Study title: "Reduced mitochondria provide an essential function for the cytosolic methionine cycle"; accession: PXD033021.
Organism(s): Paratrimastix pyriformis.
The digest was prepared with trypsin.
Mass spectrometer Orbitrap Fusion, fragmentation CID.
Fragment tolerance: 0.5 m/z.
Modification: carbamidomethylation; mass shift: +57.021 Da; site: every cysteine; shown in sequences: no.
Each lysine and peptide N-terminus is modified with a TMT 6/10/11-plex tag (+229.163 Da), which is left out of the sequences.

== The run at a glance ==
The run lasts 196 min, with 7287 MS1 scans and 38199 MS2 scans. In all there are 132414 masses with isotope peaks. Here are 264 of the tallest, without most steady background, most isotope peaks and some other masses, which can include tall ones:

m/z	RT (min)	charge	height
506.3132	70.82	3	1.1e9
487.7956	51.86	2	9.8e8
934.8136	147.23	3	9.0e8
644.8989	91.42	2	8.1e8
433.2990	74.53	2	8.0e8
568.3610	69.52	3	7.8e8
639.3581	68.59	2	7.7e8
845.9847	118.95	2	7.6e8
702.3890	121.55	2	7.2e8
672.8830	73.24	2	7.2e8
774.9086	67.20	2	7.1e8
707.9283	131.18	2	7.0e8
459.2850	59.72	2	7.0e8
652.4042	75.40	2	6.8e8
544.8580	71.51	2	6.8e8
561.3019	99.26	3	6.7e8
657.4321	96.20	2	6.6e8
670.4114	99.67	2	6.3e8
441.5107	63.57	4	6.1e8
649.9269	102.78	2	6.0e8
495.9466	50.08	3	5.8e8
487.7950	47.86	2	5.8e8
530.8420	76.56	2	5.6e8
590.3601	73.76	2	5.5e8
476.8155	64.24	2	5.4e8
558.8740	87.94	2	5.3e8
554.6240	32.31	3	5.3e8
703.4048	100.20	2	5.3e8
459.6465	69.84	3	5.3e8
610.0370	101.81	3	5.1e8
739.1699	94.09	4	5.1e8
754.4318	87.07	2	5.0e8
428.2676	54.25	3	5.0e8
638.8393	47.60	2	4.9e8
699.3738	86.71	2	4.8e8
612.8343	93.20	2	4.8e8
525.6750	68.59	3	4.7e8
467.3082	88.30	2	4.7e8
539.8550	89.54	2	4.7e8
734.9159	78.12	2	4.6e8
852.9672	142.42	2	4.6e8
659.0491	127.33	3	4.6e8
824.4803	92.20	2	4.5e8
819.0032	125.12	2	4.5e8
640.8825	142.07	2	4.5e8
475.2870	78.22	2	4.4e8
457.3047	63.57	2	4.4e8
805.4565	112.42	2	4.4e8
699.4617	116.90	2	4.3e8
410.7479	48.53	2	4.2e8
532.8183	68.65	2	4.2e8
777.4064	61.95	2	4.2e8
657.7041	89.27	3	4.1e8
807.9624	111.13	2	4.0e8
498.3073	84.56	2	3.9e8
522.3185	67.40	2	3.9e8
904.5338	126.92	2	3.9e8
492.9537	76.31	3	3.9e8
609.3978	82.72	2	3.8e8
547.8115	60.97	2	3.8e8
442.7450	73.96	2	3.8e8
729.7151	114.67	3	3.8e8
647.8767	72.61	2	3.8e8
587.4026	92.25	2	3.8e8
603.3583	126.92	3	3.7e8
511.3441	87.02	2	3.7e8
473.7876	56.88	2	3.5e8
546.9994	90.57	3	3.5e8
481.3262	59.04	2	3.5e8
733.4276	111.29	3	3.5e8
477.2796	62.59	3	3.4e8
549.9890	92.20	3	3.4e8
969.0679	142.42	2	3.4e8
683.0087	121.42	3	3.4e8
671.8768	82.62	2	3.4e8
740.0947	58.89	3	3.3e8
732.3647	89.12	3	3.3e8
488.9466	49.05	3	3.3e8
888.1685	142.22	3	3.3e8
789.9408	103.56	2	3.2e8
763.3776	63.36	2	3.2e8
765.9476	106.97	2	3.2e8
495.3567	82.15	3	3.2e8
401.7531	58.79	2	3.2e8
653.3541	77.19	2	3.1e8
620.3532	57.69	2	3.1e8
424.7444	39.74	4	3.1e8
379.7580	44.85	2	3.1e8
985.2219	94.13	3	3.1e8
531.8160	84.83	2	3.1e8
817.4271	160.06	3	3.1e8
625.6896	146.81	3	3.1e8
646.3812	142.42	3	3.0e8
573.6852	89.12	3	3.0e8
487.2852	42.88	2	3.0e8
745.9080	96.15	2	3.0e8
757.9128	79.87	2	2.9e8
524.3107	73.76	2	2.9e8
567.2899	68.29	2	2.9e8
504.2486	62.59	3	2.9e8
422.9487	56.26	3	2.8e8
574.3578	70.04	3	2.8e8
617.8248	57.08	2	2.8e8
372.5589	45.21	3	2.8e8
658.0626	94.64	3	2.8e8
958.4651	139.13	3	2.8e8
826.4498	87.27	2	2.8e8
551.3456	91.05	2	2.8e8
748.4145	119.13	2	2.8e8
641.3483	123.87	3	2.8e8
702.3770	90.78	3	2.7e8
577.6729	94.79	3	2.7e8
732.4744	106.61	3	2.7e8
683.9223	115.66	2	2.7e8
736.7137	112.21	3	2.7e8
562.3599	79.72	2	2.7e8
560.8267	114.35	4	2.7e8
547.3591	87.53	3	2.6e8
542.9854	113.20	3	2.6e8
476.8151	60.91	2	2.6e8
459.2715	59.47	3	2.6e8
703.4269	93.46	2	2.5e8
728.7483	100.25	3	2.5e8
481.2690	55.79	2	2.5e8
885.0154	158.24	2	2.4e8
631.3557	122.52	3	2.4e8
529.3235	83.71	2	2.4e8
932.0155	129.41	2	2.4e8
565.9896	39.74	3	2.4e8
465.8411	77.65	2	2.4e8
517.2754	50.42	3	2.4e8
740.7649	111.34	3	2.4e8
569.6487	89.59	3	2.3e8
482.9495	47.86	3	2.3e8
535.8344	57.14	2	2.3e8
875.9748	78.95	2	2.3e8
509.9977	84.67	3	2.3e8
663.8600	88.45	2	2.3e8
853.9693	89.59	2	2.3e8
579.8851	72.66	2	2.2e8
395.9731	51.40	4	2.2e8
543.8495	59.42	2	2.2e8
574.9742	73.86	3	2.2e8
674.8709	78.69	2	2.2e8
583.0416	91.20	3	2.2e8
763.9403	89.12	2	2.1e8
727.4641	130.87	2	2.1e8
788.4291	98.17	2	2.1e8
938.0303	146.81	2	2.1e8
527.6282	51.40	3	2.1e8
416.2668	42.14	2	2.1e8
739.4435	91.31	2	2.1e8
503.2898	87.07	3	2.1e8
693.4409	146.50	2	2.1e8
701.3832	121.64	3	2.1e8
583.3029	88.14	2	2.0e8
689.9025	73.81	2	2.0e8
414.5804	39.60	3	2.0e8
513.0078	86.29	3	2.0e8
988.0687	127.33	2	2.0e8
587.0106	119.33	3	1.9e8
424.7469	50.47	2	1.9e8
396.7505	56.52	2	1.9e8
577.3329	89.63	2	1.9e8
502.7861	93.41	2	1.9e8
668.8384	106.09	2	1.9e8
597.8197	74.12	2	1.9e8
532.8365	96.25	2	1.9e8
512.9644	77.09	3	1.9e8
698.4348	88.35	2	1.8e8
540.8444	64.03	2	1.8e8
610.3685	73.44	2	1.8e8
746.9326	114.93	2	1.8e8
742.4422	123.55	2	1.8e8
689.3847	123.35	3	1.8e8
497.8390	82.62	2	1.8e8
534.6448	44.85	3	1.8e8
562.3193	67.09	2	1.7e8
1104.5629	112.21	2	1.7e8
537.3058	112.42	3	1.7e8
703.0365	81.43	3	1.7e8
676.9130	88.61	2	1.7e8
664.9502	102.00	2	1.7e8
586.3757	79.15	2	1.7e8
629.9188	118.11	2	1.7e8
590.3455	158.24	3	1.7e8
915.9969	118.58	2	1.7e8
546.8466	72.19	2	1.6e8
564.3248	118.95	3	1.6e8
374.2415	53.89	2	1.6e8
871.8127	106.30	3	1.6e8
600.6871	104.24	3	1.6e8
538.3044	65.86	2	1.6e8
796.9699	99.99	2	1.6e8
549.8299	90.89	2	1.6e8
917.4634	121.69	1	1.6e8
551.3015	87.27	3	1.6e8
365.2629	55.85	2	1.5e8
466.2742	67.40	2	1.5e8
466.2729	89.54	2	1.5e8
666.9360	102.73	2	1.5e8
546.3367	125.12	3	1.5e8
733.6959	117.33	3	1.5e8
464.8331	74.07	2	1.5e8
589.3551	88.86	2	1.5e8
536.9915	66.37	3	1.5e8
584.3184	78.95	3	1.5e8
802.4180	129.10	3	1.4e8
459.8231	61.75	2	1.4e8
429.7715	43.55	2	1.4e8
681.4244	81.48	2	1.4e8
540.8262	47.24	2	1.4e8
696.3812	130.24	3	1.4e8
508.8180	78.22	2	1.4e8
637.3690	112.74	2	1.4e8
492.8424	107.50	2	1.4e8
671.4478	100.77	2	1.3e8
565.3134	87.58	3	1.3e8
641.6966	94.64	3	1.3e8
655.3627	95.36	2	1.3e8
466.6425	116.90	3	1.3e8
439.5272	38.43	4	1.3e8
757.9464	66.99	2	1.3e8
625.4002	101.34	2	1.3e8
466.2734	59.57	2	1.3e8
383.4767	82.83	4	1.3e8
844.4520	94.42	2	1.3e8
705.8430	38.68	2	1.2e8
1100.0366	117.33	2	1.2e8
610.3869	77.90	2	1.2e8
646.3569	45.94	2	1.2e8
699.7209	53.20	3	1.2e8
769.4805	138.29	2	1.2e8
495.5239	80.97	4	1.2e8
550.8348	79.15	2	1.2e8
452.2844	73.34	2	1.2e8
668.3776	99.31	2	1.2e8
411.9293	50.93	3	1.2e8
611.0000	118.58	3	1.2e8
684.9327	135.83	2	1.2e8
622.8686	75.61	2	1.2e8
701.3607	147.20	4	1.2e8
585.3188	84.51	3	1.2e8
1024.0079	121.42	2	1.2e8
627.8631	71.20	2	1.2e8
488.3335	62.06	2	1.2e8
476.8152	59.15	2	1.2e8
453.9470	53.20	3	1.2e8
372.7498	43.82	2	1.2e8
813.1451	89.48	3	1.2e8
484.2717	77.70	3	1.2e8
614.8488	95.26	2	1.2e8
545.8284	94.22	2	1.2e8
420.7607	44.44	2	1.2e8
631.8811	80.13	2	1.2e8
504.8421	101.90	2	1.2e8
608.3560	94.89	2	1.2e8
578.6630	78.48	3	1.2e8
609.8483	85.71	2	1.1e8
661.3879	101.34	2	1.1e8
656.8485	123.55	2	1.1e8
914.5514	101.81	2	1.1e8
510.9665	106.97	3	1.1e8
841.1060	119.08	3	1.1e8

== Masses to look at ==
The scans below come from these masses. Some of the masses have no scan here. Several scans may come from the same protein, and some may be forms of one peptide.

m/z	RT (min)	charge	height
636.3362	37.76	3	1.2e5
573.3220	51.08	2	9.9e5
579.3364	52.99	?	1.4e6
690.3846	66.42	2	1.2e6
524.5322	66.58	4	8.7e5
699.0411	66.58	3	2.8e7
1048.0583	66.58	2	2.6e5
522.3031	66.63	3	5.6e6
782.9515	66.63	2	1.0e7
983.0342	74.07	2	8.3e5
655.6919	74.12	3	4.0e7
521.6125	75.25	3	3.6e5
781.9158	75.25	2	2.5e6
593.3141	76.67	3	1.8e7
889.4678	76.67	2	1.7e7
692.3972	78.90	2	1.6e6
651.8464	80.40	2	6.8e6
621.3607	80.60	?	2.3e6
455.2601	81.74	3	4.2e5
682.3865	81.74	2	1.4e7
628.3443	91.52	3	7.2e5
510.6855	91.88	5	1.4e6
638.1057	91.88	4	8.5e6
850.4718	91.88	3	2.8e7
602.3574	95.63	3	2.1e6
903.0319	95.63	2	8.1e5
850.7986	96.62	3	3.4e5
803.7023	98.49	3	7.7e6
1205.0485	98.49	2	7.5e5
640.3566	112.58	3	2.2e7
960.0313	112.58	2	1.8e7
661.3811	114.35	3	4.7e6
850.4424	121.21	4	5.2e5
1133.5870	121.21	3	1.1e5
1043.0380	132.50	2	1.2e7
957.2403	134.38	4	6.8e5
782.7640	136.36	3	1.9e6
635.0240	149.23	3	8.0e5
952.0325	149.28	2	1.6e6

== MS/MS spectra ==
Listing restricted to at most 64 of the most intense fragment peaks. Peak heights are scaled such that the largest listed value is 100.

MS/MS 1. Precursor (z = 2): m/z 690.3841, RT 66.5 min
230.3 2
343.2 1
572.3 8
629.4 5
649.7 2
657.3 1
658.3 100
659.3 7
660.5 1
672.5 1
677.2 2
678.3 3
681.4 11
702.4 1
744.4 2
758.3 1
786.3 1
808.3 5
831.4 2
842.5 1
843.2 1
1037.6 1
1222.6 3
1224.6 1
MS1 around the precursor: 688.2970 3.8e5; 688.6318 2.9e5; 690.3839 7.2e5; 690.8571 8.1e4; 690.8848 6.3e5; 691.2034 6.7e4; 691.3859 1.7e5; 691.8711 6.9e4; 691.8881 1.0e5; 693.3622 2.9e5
Peptide call: LNDDVM[Oxidation]AK, probable
Interpreted peaks:
y5+	808.3
b1+	343.2
b3+	572.3
precursor-H2O++	681.4

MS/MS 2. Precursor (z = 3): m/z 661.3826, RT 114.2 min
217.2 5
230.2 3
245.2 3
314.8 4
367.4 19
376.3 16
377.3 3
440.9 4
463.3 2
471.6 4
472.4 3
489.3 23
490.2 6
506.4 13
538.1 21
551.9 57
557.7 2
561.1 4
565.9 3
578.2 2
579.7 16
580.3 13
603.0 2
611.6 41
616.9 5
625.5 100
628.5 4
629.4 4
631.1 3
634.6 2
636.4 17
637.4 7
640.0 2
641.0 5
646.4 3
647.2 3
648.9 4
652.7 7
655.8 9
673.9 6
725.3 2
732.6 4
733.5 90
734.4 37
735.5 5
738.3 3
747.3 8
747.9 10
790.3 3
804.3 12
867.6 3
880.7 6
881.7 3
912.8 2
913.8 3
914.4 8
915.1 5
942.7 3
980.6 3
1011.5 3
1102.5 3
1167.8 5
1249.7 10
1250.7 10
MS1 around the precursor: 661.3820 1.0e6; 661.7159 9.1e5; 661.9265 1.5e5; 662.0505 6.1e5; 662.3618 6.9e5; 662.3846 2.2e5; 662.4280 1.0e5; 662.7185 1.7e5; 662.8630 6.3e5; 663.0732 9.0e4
Peptide call: RLEVTNCFPFLK, secure
Interpreted peaks:
y1+	376.3
y2+	489.3
y2++	245.2
y3+	636.4
y4+	733.5
y4++	367.4
y5+	880.7
y5++	440.9
b3++	314.8
b6+	942.7
b7+	1102.5
b7++	551.9
b8+	1249.7
b8++	625.5
b9++	673.9
b10++	747.3
b11++	804.3
precursor-H2O+++	655.8
y1+ 13C	377.3
y2+ 13C	490.2
y3+ 13C	637.4
y4+ 13C	734.4
y5+ 13C	881.7
b8+ 13C	1250.7

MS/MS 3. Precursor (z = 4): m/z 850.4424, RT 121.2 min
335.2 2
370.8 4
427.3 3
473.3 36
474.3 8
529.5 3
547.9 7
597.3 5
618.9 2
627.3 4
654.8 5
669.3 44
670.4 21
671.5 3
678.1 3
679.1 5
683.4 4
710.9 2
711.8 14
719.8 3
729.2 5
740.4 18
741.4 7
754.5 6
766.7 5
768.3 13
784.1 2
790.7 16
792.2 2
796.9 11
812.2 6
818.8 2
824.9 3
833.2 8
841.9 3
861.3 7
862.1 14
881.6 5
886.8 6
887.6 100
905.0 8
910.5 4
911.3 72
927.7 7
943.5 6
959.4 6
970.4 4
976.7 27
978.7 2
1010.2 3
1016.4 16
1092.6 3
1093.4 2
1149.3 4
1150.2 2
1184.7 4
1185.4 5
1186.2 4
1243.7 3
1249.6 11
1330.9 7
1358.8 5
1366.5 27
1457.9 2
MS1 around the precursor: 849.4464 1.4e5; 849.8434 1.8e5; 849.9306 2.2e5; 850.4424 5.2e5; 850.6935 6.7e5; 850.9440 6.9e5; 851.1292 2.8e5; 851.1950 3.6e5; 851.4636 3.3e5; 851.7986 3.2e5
Peptide call: SFSTPHGGGGPGSGPIVMSDELAQYAPVPK, probable
Interpreted peaks:
y2+	473.3
y4+	669.3
y4++	335.2
y5+	740.4
y5++	370.8
b7+	943.5
b19++	970.4
b21++	1092.6
b23++	1184.7
y2+ 13C	474.3
y4+ 13C	670.4
y5+ 13C	741.4

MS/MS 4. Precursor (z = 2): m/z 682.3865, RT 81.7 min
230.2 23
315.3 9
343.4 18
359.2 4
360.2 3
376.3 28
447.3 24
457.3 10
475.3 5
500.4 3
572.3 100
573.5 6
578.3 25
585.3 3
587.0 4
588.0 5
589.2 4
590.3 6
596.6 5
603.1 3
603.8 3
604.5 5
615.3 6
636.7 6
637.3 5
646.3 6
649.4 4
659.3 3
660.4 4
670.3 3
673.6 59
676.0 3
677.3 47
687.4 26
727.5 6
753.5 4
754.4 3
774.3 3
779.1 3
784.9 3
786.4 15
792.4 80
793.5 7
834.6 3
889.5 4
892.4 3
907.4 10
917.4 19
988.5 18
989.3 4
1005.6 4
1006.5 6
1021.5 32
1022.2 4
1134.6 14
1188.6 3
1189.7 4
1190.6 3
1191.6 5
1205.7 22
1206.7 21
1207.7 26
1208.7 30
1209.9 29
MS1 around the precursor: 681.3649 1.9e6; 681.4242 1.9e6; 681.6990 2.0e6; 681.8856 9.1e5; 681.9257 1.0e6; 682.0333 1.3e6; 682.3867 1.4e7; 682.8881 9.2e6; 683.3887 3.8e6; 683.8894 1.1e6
Relative to scan 1, the neutral mass is about 16.00 Da lighter. The peaks in common include that scan's b1+ and b3+. Moved by the same mass: that scan's y5+ to 792.4.
Peptide call: LNDDVMAK, secure
Interpreted peaks:
y1+	376.3
y2+	447.3
y3+	578.3
y4+	677.3
y5+	792.4
y6+	907.4
y7+	1021.5
b1+	343.4
b2+	457.3
b3+	572.3
b4+	687.4
b5+	786.4
b6+	917.4
b7+	988.5
y1-NH3+	359.2
y4-NH3+	660.4
y5-H2O+	774.3
b4-NH3+	670.3
a1+	315.3
precursor-H2O++	673.6
y5+ 13C	793.5
b7+ 13C	989.3

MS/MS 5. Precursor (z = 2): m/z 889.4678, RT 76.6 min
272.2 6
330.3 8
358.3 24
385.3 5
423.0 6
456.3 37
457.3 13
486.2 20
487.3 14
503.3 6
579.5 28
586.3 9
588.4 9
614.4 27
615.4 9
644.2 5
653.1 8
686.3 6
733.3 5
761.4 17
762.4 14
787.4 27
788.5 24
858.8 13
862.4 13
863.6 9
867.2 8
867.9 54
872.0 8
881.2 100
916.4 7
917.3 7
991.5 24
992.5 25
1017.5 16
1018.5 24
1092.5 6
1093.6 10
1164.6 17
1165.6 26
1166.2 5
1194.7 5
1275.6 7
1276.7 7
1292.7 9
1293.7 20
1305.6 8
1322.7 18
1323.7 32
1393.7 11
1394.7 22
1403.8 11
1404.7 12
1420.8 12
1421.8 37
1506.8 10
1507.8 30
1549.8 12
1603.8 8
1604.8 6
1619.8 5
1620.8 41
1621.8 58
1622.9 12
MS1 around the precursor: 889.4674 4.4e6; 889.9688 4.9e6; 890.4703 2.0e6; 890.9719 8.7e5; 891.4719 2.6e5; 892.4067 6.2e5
Peptide call: QQQFTETTEALPR, secure
Interpreted peaks:
y2+	272.2
y3+	385.3
y4+	456.3
y6+	686.3
y7+	787.4
y8+	916.4
y9+	1017.5
y10+	1164.6
y11+	1292.7
y12+	1420.8
b1+	358.3
b2+	486.2
b3+	614.4
b4+	761.4
b5+	862.4
b6+	991.5
b7+	1092.5
b9+	1322.7
b10+	1393.7
b11+	1506.8
b12+	1603.8
y11-NH3+	1275.6
y12-NH3+	1403.8
b9-NH3+	1305.6
a1+	330.3
a3+	586.3
a4+	733.3
a8+	1165.6
y4+ 13C	457.3
b3+ 13C	615.4
b5+ 13C	863.6
y11-NH3+ 13C	1276.7
b12+ 13C	1604.8

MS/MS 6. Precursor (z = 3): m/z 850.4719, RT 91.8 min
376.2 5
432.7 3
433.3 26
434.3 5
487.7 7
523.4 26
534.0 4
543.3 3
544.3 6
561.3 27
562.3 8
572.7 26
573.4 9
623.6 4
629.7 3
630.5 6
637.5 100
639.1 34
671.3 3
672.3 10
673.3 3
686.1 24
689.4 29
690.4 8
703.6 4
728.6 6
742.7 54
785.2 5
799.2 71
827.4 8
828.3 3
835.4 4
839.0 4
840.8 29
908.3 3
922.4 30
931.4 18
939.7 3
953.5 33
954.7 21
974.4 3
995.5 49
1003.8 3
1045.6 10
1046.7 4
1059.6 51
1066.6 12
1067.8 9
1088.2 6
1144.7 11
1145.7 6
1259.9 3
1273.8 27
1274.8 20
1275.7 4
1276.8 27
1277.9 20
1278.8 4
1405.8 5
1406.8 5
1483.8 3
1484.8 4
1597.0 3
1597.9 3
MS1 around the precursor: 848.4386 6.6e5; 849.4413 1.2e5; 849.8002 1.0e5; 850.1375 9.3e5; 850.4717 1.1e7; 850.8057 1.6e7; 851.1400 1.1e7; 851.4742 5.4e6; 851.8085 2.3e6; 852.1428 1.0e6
Peptide call: RADETTAAVEPILTYQQGK, secure
Interpreted peaks:
y1+	376.2
y2+	433.3
y3+	561.3
y4+	689.4
y6+	953.5
y7+	1066.6
y7++	534.0
y9+	1276.8
y9++	639.1
y10+	1405.8
y10++	703.6
b7+	974.4
b7++	487.7
b8+	1045.6
b8++	523.4
b9+	1144.7
b9++	572.7
b10+	1273.8
b10++	637.5
b11++	686.1
b12+	1483.8
b12++	742.7
b13+	1597.0
b13++	799.2
b15++	931.4
b16++	995.5
y3-H2O+	543.3
y4-NH3+	672.3
y5-NH3+	835.4
b14-H2O++ or b14-NH3++	840.8
b15-H2O++ or b15-NH3++	922.4
y2+ 13C	434.3
y3+ 13C	562.3
y4-NH3+ 13C	673.3
y4+ 13C	690.4
y6+ 13C	954.7
b8+ 13C	1046.7
y7+ 13C	1067.8
b9+ 13C	1145.7
b10+ 13C	1274.8
y9+ 13C	1277.9
y10+ 13C	1406.8
b12+ 13C	1484.8
b13+ 13C	1597.9

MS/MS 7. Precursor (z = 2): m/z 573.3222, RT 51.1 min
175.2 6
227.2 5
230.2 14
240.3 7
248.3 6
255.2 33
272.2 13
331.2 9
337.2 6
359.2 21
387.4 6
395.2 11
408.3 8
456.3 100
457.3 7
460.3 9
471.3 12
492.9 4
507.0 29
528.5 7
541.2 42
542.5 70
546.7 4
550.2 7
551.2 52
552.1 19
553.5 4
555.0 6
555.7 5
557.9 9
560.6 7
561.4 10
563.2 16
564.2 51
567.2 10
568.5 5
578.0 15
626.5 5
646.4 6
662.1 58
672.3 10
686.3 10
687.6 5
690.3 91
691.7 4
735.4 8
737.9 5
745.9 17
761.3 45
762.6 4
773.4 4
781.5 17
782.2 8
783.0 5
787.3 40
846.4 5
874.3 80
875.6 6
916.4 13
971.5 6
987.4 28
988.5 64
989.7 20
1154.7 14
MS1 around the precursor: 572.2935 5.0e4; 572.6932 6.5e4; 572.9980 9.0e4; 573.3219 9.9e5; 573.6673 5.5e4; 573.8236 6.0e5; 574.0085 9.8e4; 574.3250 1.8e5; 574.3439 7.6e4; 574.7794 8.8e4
Against scan 5, the neutral mass is about 632.29 Da lighter. Shared peaks include scan 5's y2+, y4+, y6+ and y7+. Moved by the same mass: scan 5's b6+ to 359.2 (b1+ here), b7+ to 460.3 (b2+ here), b9+ to 690.3 (b4+ here), b10+ to 761.3 (b5+ here), b11+ to 874.3 (b6+ here).
Peptide call: ETTEALPR, secure
Interpreted peaks:
y1+	175.2
y2+	272.2
y4+	456.3
y6+	686.3
y7+	787.3
b1+	359.2
b2+	460.3
b3+	561.4
b4+	690.3
b5+	761.3
b6+	874.3
b7+	971.5
y5-H2O+	567.2
b4-H2O+	672.3
a1+	331.2
a6+	846.4
precursor-H2O++	564.2
y4+ 13C	457.3

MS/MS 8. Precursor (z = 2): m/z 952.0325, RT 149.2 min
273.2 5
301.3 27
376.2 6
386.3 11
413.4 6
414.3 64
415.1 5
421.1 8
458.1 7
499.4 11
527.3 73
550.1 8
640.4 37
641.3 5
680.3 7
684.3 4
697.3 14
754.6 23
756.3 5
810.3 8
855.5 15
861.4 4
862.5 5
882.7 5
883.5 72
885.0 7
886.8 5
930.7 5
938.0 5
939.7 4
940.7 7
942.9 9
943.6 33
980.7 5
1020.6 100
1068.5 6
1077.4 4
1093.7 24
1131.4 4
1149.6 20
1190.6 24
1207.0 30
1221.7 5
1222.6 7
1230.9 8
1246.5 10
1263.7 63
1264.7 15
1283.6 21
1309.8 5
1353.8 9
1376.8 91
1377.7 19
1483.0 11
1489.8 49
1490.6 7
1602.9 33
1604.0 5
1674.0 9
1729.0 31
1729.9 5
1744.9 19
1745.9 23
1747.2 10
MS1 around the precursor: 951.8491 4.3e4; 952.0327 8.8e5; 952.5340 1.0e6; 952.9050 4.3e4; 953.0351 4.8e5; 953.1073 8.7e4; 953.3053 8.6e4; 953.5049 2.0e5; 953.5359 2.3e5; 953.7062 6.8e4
Peptide call: ALIINEPLIFEMDR, secure
Interpreted peaks:
y3+	421.1
y5+	697.3
y6+	810.3
y8+	1020.6
y9+	1149.6
y10+	1263.7
y11+	1376.8
y12+	1489.8
y13+	1602.9
b1+	301.3
b2+	414.3
b3+	527.3
b4+	640.4
b5+	754.6
b6+	883.5
b7+	980.7
b8+	1093.7
b9+	1207.0
b10+	1353.8
b11+	1483.0
b13+	1729.0
y5-NH3+	680.3
y10-NH3+	1246.5
a2+	386.3
a3+	499.4
a6+	855.5
precursor-H2O++	942.9
b2+ 13C	415.1
b4+ 13C	641.3
y10+ 13C	1264.7
y11+ 13C	1377.7
y13+ 13C	1604.0
b13+ 13C	1729.9

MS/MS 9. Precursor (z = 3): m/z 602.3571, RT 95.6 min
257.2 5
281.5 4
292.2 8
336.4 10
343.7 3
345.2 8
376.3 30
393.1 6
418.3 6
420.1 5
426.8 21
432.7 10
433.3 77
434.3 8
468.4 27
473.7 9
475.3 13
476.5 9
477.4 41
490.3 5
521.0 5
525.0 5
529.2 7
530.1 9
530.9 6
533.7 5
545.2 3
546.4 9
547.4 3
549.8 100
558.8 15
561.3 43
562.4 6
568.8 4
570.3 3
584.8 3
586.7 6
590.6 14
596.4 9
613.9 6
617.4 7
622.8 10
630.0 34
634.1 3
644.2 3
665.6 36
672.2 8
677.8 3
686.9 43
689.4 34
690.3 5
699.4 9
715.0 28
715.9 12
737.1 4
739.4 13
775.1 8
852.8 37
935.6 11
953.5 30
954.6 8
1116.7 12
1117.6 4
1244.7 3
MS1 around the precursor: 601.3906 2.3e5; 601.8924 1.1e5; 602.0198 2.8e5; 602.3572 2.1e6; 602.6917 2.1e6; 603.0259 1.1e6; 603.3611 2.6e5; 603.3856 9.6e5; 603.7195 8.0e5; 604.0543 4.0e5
Against scan 6, the neutral mass is about 744.34 Da lighter. The peaks in common include that scan's y1+, y2+, y3+ and y4+. Moved by the same mass, divided by the ion's charge: scan 6's b10+ to 529.2 (b3+ here), b12+ to 739.4 (b5+ here), b15++ to 558.8 (b8++ here), b16++ to 622.8 (b9++ here).
Peptide call: AVEPILTYQQGK, secure
Interpreted peaks:
y1+	376.3
y2+	433.3
y3+	561.3
y4+	689.4
y4++	345.2
y8++	590.6
b3+	529.2
b5+	739.4
b8+	1116.7
b8++	558.8
b9+	1244.7
b9++	622.8
b10++	686.9
y9-H2O++	630.0
b8-H2O++	549.8
b9-H2O++	613.9
b6++ or y5++	426.8
b7-H2O++ or y6-H2O++	468.4
y6++ or b7++	477.4
y6+ or b7+	953.5
precursor-H2O+++	596.4
y2+ 13C	434.3
y3+ 13C	562.4
y4+ 13C	690.3
b8+ 13C	1117.6

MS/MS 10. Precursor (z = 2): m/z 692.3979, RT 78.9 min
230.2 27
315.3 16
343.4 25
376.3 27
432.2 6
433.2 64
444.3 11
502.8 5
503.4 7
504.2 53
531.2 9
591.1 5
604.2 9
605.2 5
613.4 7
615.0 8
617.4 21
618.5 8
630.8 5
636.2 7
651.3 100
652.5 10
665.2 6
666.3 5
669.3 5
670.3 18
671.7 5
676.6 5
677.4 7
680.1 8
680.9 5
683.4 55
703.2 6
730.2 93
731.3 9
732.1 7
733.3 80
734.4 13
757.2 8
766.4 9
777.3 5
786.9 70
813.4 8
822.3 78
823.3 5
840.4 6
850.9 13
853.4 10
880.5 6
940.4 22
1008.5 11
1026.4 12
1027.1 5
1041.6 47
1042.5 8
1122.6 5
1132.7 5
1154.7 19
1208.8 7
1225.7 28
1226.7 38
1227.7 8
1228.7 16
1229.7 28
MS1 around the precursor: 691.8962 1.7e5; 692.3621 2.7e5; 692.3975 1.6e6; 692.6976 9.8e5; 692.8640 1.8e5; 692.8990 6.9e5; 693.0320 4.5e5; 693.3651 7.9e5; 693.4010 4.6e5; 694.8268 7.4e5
Peptide call: LTSSDFQK, secure
Interpreted peaks:
y1+	376.3
y2+	504.2
y3+	651.3
y4+	766.4
y5+	853.4
y6+	940.4
y7+	1041.6
b1+	343.4
b2+	444.3
b3+	531.2
b5+	733.3
b6+	880.5
b7+	1008.5
a1+	315.3
a3+	503.4
precursor-H2O++	683.4
y3+ 13C	652.5
b5+ 13C	734.4
y7+ 13C	1042.5

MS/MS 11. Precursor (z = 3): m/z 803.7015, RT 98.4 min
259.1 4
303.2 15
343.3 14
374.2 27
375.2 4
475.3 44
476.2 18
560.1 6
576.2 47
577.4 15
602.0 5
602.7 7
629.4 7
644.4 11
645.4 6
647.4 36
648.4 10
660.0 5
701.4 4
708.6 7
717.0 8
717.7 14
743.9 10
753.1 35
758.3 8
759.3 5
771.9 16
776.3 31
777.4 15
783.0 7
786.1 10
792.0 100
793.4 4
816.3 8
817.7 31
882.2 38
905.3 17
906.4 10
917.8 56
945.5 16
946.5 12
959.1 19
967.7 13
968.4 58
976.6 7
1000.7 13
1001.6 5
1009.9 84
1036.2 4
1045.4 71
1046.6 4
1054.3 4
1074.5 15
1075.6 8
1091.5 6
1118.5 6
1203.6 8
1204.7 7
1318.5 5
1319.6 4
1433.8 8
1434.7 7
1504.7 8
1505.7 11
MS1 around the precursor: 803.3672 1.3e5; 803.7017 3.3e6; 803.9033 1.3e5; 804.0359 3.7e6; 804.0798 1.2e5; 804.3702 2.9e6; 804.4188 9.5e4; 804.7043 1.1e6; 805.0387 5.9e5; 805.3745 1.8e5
Peptide call: IGPFGDEEEDDAEEATTAQR, secure
Interpreted peaks:
y2+	303.2
y3+	374.2
y4+	475.3
y5+	576.2
y6+	647.4
y7+	776.3
y8+	905.3
y9+	976.6
y10+	1091.5
b1+	343.3
b4+	644.4
b5+	701.4
b6+	816.3
b7+	945.5
b8+	1074.5
b9+	1203.6
b11+	1433.8
b11++	717.7
b12+	1504.7
b12++	753.1
b13++	817.7
b14++	882.2
b15++	917.8
b16++	968.4
b19++	1118.5
y6-H2O+	629.4
y7-H2O+	758.3
b12-H2O++	743.9
b16-H2O++	959.1
y3+ 13C	375.2
y4+ 13C	476.2
y5+ 13C	577.4
b4+ 13C	645.4
y6+ 13C	648.4
y7+ 13C	777.4
y8+ 13C	906.4
b7+ 13C	946.5
b8+ 13C	1075.6
b9+ 13C	1204.7
b11+ 13C	1434.7

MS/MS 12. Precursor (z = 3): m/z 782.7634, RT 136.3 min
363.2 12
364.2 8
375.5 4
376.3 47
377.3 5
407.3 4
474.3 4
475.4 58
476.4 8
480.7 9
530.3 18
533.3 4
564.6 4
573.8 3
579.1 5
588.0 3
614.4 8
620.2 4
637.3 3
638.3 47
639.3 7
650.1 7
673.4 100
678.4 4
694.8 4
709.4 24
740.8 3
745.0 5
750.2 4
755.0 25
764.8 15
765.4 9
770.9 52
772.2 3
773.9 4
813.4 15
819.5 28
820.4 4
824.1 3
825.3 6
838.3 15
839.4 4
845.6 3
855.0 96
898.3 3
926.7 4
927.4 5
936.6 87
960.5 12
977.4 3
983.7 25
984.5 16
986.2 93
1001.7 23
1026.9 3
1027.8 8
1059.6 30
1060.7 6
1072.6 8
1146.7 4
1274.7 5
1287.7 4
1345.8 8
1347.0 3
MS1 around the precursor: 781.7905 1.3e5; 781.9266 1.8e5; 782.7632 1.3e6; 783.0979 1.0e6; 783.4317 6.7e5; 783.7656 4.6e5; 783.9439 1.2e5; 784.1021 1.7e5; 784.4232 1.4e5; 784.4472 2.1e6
Peptide call: LAAEQAFVSQAYEAYVK, secure
Interpreted peaks:
y1+	376.3
y2+	475.4
y3+	638.3
y4+	709.4
y5+	838.3
y7+	1072.6
y9+	1287.7
b4+	614.4
b6+	813.4
b7+	960.5
b7++	480.7
b8+	1059.6
b8++	530.3
b9+	1146.7
b9++	573.8
b10+	1274.7
b11+	1345.8
b11++	673.4
b12++	755.0
b13++	819.5
b14++	855.0
b15++	936.6
b16++	986.2
y1+ 13C	377.3
y2+ 13C	476.4
y3+ 13C	639.3
y5+ 13C	839.4
b8+ 13C	1060.7
b11+ 13C	1347.0

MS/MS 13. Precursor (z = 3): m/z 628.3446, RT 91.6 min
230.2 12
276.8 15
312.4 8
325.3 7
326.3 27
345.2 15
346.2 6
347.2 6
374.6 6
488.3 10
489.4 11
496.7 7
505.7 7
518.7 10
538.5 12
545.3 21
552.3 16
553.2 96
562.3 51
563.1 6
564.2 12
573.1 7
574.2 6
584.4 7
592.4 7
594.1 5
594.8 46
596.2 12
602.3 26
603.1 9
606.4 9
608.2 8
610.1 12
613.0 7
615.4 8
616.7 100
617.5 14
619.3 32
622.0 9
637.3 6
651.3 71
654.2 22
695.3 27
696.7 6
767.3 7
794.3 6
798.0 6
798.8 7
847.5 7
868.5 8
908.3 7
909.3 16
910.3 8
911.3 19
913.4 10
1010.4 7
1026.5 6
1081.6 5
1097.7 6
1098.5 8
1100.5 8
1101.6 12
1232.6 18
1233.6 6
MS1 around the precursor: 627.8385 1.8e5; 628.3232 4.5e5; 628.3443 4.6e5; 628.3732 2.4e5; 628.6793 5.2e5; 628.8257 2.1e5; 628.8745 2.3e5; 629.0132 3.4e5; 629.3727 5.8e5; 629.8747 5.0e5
Peptide call: HNAVPVQNVMFEIR, secure
Interpreted peaks:
y4+	564.2
y5+	695.3
y6+	794.3
y7+	908.3
y8++	518.7
y10+	1232.6
y10++	616.7
b3+	552.3
b3++	276.8
b4+	651.3
b4++	326.3
b5++	374.6
b6+	847.5
b7++	488.3
b8++	545.3
b9++	594.8
y10+ 13C	1233.6

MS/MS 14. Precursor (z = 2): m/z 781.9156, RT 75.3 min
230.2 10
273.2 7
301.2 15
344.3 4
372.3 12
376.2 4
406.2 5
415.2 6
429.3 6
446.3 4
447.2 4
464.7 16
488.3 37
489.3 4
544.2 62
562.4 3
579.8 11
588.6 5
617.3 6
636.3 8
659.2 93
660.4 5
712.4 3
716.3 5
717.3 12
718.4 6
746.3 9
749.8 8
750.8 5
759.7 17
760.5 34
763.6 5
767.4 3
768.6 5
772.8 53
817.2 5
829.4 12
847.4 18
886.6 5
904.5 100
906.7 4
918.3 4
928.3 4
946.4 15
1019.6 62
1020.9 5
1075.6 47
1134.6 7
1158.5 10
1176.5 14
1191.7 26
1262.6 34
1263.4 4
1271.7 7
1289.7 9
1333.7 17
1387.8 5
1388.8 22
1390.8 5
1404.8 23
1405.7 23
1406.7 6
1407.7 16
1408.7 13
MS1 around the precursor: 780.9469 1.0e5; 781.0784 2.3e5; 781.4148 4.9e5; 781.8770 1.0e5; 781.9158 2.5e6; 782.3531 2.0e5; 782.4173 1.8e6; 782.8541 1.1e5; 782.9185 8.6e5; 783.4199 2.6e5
Peptide call: AAGDDSTVETIVR, secure
Interpreted peaks:
y4+	488.3
y5+	617.3
y6+	716.3
y8+	904.5
y9+	1019.6
y10+	1134.6
y11+	1191.7
y12+	1262.6
b1+	301.2
b2+	372.3
b3+	429.3
b4+	544.2
b5+	659.2
b6+	746.3
b7+	847.4
b8+	946.4
b9+	1075.6
b10+	1176.5
b11+	1289.7
b12+	1388.8
y8-H2O+	886.6
b7-H2O+	829.4
b10-H2O+	1158.5
b11-H2O+	1271.7
a1+	273.2
a2+	344.3
precursor-H2O++	772.8
y4+ 13C	489.3
b5+ 13C	660.4

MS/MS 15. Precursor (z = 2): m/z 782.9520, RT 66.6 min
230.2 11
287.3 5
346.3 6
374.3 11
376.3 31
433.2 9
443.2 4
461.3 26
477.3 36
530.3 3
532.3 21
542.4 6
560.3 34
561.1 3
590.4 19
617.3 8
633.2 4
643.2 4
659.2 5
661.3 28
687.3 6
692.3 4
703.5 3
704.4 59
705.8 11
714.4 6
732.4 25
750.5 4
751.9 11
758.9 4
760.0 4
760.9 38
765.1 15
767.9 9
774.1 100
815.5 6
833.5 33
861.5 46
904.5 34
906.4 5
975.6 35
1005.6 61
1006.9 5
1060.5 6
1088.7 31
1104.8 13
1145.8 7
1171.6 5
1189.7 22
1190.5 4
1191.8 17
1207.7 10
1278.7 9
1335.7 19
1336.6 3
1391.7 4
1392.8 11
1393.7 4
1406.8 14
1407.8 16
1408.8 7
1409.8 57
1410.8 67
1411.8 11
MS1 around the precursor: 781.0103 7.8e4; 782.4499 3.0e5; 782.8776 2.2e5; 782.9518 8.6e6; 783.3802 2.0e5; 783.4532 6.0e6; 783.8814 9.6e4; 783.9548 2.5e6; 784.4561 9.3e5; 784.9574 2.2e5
Peptide call: GSSVTAENLTK, secure
Interpreted peaks:
y1+	376.3
y2+	477.3
y3+	590.4
y4+	704.4
y5+	833.5
y6+	904.5
y7+	1005.6
y8+	1104.8
y9+	1191.8
y10+	1278.7
b1+	287.3
b2+	374.3
b3+	461.3
b4+	560.3
b5+	661.3
b6+	732.4
b7+	861.5
b8+	975.6
b9+	1088.7
b10+	1189.7
y5-H2O+	815.5
b3-H2O+	443.2
b4-H2O+	542.4
b5-H2O+	643.2
b6-H2O+	714.4
b10-H2O+	1171.6
a2+	346.3
a3+	433.2
a4+	532.3
a9+	1060.5
precursor-H2O++	774.1
b4+ 13C	561.1
b10+ 13C	1190.5

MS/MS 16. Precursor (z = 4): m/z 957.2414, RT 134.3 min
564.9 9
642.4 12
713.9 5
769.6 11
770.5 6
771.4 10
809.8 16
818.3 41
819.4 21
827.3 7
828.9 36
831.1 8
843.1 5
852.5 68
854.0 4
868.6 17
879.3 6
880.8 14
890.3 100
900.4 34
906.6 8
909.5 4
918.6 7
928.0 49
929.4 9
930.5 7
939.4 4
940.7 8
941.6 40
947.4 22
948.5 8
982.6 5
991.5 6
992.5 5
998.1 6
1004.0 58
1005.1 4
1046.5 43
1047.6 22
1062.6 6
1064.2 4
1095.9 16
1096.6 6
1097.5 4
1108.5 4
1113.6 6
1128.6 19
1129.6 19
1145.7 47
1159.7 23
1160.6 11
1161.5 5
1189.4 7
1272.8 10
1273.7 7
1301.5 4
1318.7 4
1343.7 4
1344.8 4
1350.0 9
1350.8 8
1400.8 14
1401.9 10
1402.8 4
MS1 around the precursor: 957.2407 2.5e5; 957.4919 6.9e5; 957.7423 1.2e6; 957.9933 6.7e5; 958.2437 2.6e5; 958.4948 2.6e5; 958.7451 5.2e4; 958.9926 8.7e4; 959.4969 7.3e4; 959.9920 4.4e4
Peptide call: ALIDEGYHPPTM[Oxidation]YFPLVVHGALLVEPSENESR, secure
Interpreted peaks:
y7+	818.3
y8+	947.4
y9+	1046.5
y10+	1159.7
y11+	1272.8
y12+	1343.7
y13+	1400.8
y14++	769.6
y16++	868.6
y24++	1350.0
y24+++	900.4
b4+	642.4
b5+	771.4
b7+	991.5
b8++	564.9
b17++	1095.9
b20+++	828.9
b21+++	852.5
b22+++	890.3
b23+++	928.0
b25+++	1004.0
y8-H2O+	929.4
b8+ or y20++	1128.6
y7+ 13C	819.4
y8+ 13C	948.5
y9+ 13C	1047.6
y10+ 13C	1160.6
y11+ 13C	1273.7
y13+ 13C	1401.9

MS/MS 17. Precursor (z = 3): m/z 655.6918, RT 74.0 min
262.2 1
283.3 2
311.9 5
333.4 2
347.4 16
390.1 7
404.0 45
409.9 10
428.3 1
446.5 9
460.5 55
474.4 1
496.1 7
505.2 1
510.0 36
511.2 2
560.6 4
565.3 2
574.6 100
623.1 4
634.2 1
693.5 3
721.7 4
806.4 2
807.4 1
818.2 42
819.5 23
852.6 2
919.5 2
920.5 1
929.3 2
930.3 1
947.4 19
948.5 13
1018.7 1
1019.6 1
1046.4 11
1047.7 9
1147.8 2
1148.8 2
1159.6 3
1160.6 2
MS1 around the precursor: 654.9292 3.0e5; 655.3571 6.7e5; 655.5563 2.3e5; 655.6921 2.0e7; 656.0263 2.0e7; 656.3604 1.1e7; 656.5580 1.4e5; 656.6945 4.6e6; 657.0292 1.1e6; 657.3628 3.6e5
Compared with scan 16, the neutral mass is about 1860.88 Da lighter. The peaks in common include that scan's y7+, y8+, y9+ and y10+.
Peptide call: VVHGALLVEPSENESR, secure
Interpreted peaks:
y7+	818.2
y7++	409.9
y8+	947.4
y9+	1046.4
y10+	1159.6
b3++	283.3
b4++	311.9
b5+	693.5
b5++	347.4
b6++	404.0
b7++	460.5
b8+	1018.7
b8++	510.0
b9+	1147.8
b9++	574.6
b10++	623.1
b14++	852.6
y8+ 13C	948.5
b9+ 13C	1148.8
y10+ 13C	1160.6

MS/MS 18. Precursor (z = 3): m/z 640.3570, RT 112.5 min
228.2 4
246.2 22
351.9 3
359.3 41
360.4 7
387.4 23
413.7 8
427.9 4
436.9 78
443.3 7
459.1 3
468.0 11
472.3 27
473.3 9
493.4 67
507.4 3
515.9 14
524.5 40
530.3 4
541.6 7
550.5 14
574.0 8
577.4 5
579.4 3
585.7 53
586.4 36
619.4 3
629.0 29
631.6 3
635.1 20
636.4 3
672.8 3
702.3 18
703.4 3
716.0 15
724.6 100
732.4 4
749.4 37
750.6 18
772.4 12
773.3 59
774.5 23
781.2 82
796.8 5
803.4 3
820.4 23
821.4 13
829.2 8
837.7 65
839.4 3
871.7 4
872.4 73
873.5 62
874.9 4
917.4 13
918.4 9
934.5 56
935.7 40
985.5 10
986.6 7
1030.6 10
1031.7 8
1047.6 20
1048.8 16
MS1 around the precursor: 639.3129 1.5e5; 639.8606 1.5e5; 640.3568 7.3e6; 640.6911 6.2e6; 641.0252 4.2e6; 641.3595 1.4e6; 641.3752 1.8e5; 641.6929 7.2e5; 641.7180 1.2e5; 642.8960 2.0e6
Peptide call: NVSGDAVLNANYILAR, secure
Interpreted peaks:
y2+	246.2
y3+	359.3
y4+	472.3
y6+	749.4
y7+	820.4
y8+	934.5
y8++	468.0
y9+	1047.6
y9++	524.5
y10++	574.0
b2+	443.3
b3+	530.3
b5+	702.3
b6+	773.3
b6++	387.4
b7+	872.4
b7++	436.9
b8+	985.5
b8++	493.4
b9++	550.5
b10++	585.7
b12++	724.6
b13++	781.2
b14++	837.7
y6-NH3+	732.4
y7-NH3+	803.4
y3+ 13C	360.4
y4+ 13C	473.3
b5+ 13C	703.4
y6+ 13C	750.6
b6+ 13C	774.5
y7+ 13C	821.4
y8+ 13C	935.7
b8+ 13C	986.6
y9+ 13C	1048.8

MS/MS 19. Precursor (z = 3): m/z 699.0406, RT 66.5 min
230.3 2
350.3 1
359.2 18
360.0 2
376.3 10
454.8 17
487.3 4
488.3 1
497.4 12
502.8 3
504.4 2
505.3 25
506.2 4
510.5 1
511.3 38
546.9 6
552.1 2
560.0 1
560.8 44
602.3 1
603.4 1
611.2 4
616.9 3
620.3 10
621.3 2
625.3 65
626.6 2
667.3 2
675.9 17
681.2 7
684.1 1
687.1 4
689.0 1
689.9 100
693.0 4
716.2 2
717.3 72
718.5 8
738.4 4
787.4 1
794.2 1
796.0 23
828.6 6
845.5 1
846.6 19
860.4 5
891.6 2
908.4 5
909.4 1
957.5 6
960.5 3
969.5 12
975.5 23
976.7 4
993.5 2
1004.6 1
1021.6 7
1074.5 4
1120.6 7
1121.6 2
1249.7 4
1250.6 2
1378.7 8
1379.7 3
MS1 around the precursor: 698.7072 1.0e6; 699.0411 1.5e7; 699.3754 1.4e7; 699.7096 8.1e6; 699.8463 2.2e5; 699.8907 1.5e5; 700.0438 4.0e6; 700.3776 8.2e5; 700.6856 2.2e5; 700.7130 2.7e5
Peptide call: RGTSYNLVEEPDEK, secure
Interpreted peaks:
y1+	376.3
y2+	505.3
y3+	620.3
y4+	717.3
y6+	975.5
y7+	1074.5
b6+	908.4
b6++	454.8
b7+	1021.6
b7++	511.3
b8+	1120.6
b8++	560.8
b9+	1249.7
b9++	625.3
b10+	1378.7
b10++	689.9
b11++	738.4
b12++	796.0
b13++	860.4
y2-H2O+	487.3
y6-H2O+	957.5
y1-NH3+ or y4++	359.2
y5+ or y13-H2O++	846.6
precursor-H2O+++	693.0
y2-H2O+ 13C	488.3
y2+ 13C	506.2
y3+ 13C	621.3
y4+ 13C	718.5
b6+ 13C	909.4
b8+ 13C	1121.6
b9+ 13C	1250.6
b10+ 13C	1379.7

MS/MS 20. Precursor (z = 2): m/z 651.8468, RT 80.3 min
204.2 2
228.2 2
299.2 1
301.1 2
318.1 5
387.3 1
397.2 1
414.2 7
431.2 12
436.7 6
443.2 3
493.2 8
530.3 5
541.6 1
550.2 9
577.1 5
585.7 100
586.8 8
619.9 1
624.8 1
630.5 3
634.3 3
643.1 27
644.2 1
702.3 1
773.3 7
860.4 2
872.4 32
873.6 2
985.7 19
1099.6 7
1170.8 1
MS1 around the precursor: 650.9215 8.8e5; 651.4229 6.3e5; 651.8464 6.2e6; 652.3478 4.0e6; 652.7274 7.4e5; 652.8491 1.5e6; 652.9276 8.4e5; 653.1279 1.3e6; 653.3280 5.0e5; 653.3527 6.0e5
Relative to scan 18, the neutral mass is about 616.37 Da lighter. Recurring here: that scan's b2+, b5+, b7+ and b8+. Moved by the same mass: scan 18's y7+ to 204.2 (y2+ here), y8+ to 318.1 (y3+ here), y9+ to 431.2 (y4+ here).
Peptide call: NVSGDAVLNAN, secure
Interpreted peaks:
y2+	204.2
y3+	318.1
y4+	431.2
y9+	860.4
b2+	443.2
b5+	702.3
b7+	872.4
b8+	985.7
b9+	1099.6
y4-NH3+	414.2
precursor-H2O++	643.1

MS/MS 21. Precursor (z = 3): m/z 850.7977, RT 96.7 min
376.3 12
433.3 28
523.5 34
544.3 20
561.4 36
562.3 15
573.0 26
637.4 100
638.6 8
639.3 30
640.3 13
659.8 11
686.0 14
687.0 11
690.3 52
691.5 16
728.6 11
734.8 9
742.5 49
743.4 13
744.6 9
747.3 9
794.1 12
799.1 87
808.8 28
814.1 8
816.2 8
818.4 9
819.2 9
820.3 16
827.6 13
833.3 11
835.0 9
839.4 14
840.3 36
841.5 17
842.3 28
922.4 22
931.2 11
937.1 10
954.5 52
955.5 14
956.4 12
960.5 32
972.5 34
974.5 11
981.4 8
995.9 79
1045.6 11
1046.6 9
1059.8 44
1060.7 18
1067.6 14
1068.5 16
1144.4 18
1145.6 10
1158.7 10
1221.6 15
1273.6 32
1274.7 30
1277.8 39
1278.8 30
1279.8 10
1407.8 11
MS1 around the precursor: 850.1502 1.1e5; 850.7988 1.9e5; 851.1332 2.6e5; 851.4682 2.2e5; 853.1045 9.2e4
Compared with scan 6, the neutral mass is about 0.98 Da heavier. Shared peaks include scan 6's b12++, b13++, b15++, b16++, y1+, y2+, y3+ and y9++.
Peptide call: RADETTAAVEPILTYQ[Deamidated]QGK, probable; alternatively RADETTAAVEPILTYQQ[Deamidated]GK, outside chance
Interpreted peaks, taking the likeliest candidate:
y1+	376.3
y2+	433.3
y3+	561.4
y4+	690.3
y6+	954.5
y7+	1067.6
y9+	1277.8
y9++	639.3
b7+	974.5
b8+	1045.6
b8++	523.5
b9++	573.0
b10+	1273.6
b10++	637.4
b11++	686.0
b12++	742.5
b13++	799.1
b15++	931.2
b16++	995.9
b17++	1059.8
y3-NH3+ or a3+	544.3
y3+ 13C	562.3
y4+ 13C	691.5
y6+ 13C	955.5
b8+ 13C	1046.6
b10+ 13C	1274.7
y9+ 13C	1278.8

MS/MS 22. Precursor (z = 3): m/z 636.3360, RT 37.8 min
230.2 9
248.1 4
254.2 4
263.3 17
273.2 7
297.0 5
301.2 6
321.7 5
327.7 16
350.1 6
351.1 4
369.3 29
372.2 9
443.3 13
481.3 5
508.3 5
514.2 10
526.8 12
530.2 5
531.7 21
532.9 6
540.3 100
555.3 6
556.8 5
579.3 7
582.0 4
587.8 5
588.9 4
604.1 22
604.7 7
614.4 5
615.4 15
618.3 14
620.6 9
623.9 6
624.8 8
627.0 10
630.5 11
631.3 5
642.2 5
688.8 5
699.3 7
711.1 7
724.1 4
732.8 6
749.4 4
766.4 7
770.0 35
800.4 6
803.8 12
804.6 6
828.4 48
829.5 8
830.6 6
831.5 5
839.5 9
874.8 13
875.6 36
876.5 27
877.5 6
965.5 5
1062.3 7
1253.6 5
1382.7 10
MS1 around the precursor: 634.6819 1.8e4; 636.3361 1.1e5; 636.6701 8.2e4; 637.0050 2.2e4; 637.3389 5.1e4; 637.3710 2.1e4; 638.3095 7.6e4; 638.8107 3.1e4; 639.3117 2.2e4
Peptide call: AAAAQGEPAQEERPPR, secure
Interpreted peaks:
y3+	369.3
y4++	263.3
y5++	327.7
y9++	540.3
y10++	604.7
y13++	732.8
y15++	803.8
b1+	301.2
b2+	372.2
b3+	443.3
b4+	514.2
b5+	642.2
b6+	699.3
b7+	828.4
b11+	1253.6
b12+	1382.7
b13++	770.0
y4-NH3+	508.3
y6-NH3+	766.4
b11-H2O++	618.3
a1+	273.2
a5+	614.4
a7+	800.4
y11-NH3++ or y11-H2O++	624.8
precursor-H2O+++	630.5
b7+ 13C	829.5

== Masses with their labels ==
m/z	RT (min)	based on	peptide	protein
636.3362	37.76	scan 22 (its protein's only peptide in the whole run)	AAAAQGEPAQEERPPR	Uncharacterized protein (A0ABQ8UQ54) (rests on one peptide)
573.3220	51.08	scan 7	ETTEALPR	glycine dehydrogenase (aminomethyl-transferring) (B0F466)
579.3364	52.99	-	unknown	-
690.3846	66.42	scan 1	LNDDVM[Oxidation]AK	WWE domain-containing protein (A0ABQ8U887)
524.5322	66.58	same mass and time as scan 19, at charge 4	RGTSYNLVEEPDEK	glycine dehydrogenase (aminomethyl-transferring) (B0F466)
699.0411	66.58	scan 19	RGTSYNLVEEPDEK	glycine dehydrogenase (aminomethyl-transferring) (B0F466)
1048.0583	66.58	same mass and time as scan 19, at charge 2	RGTSYNLVEEPDEK	glycine dehydrogenase (aminomethyl-transferring) (B0F466)
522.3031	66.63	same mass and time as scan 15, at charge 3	GSSVTAENLTK	Eukaryotic translation initiation factor 3 subunit H (A0ABQ8ULH4)
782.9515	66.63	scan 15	GSSVTAENLTK	Eukaryotic translation initiation factor 3 subunit H (A0ABQ8ULH4)
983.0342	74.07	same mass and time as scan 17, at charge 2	VVHGALLVEPSENESR	glycine dehydrogenase (aminomethyl-transferring) (B0F466)
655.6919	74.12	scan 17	VVHGALLVEPSENESR	glycine dehydrogenase (aminomethyl-transferring) (B0F466)
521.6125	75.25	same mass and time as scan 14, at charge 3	AAGDDSTVETIVR	Vps52 (A0ABQ8UE80)
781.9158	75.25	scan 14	AAGDDSTVETIVR	Vps52 (A0ABQ8UE80)
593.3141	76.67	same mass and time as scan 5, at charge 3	QQQFTETTEALPR	glycine dehydrogenase (aminomethyl-transferring) (B0F466)
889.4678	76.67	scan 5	QQQFTETTEALPR	glycine dehydrogenase (aminomethyl-transferring) (B0F466)
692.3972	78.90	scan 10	LTSSDFQK	Vps52 (A0ABQ8UE80)
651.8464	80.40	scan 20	NVSGDAVLNAN	glycine dehydrogenase (aminomethyl-transferring) (B0F466)
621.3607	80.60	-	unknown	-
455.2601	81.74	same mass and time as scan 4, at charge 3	LNDDVMAK	WWE domain-containing protein (A0ABQ8U887)
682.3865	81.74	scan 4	LNDDVMAK	WWE domain-containing protein (A0ABQ8U887)
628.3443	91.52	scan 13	HNAVPVQNVMFEIR	Vps52 (A0ABQ8UE80)
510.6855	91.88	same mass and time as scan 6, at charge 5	RADETTAAVEPILTYQQGK	glycine dehydrogenase (aminomethyl-transferring) (B0F466)
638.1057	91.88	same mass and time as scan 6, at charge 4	RADETTAAVEPILTYQQGK	glycine dehydrogenase (aminomethyl-transferring) (B0F466)
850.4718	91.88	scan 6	RADETTAAVEPILTYQQGK	glycine dehydrogenase (aminomethyl-transferring) (B0F466)
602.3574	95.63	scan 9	AVEPILTYQQGK	glycine dehydrogenase (aminomethyl-transferring) (B0F466)
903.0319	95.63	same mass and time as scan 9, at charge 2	AVEPILTYQQGK	glycine dehydrogenase (aminomethyl-transferring) (B0F466)
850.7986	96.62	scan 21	RADETTAAVEPILTYQ[Deamidated]QGK (site uncertain)	glycine dehydrogenase (aminomethyl-transferring) (B0F466)
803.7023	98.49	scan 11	IGPFGDEEEDDAEEATTAQR	Eukaryotic translation initiation factor 3 subunit H (A0ABQ8ULH4)
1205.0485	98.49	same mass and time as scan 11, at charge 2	IGPFGDEEEDDAEEATTAQR	Eukaryotic translation initiation factor 3 subunit H (A0ABQ8ULH4)
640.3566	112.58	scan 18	NVSGDAVLNANYILAR	glycine dehydrogenase (aminomethyl-transferring) (B0F466)
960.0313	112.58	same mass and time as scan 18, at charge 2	NVSGDAVLNANYILAR	glycine dehydrogenase (aminomethyl-transferring) (B0F466)
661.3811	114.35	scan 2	RLEVTNCFPFLK	Eukaryotic translation initiation factor 3 subunit H (A0ABQ8ULH4)
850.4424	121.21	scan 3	SFSTPHGGGGPGSGPIVMSDELAQYAPVPK	glycine dehydrogenase (aminomethyl-transferring) (B0F466)
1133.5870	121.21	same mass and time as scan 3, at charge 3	SFSTPHGGGGPGSGPIVMSDELAQYAPVPK	glycine dehydrogenase (aminomethyl-transferring) (B0F466)
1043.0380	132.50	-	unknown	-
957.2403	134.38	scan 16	ALIDEGYHPPTM[Oxidation]YFPLVVHGALLVEPSENESR	glycine dehydrogenase (aminomethyl-transferring) (B0F466)
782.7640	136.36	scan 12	LAAEQAFVSQAYEAYVK	WWE domain-containing protein (A0ABQ8U887)
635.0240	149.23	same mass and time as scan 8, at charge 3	ALIINEPLIFEMDR	glycine dehydrogenase (aminomethyl-transferring) (B0F466)
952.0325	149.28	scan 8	ALIINEPLIFEMDR	glycine dehydrogenase (aminomethyl-transferring) (B0F466)

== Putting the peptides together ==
- Scans 1, 4 and 12: 2 peptides of WWE domain-containing protein (PAPYR_11311, A0ABQ8U887). These scans cover residues 60-67 and 115-131 of its 173 residues.
- Scans 2, 11 and 15: 3 peptides of Eukaryotic translation initiation factor 3 subunit H (PAPYR_3760, A0ABQ8ULH4). These scans cover residues 68-79, 170-180 and 357-376 of its 396 residues.
- Scans 3, 5, 6, 7, 8, 9, 16, 17, 18, 19, 20 and 21: 11 peptides of glycine dehydrogenase (aminomethyl-transferring) (B0F466). These scans cover residues 20-33, 41-53, 291-320, 324-337, 369-384, 422-453 and 489-507 of its 507 residues.
- Scans 10, 13 and 14: 3 peptides of Vps52 (PAPYR_7985, A0ABQ8UE80). These scans cover residues 38-45, 776-788 and 848-861 of its 869 residues.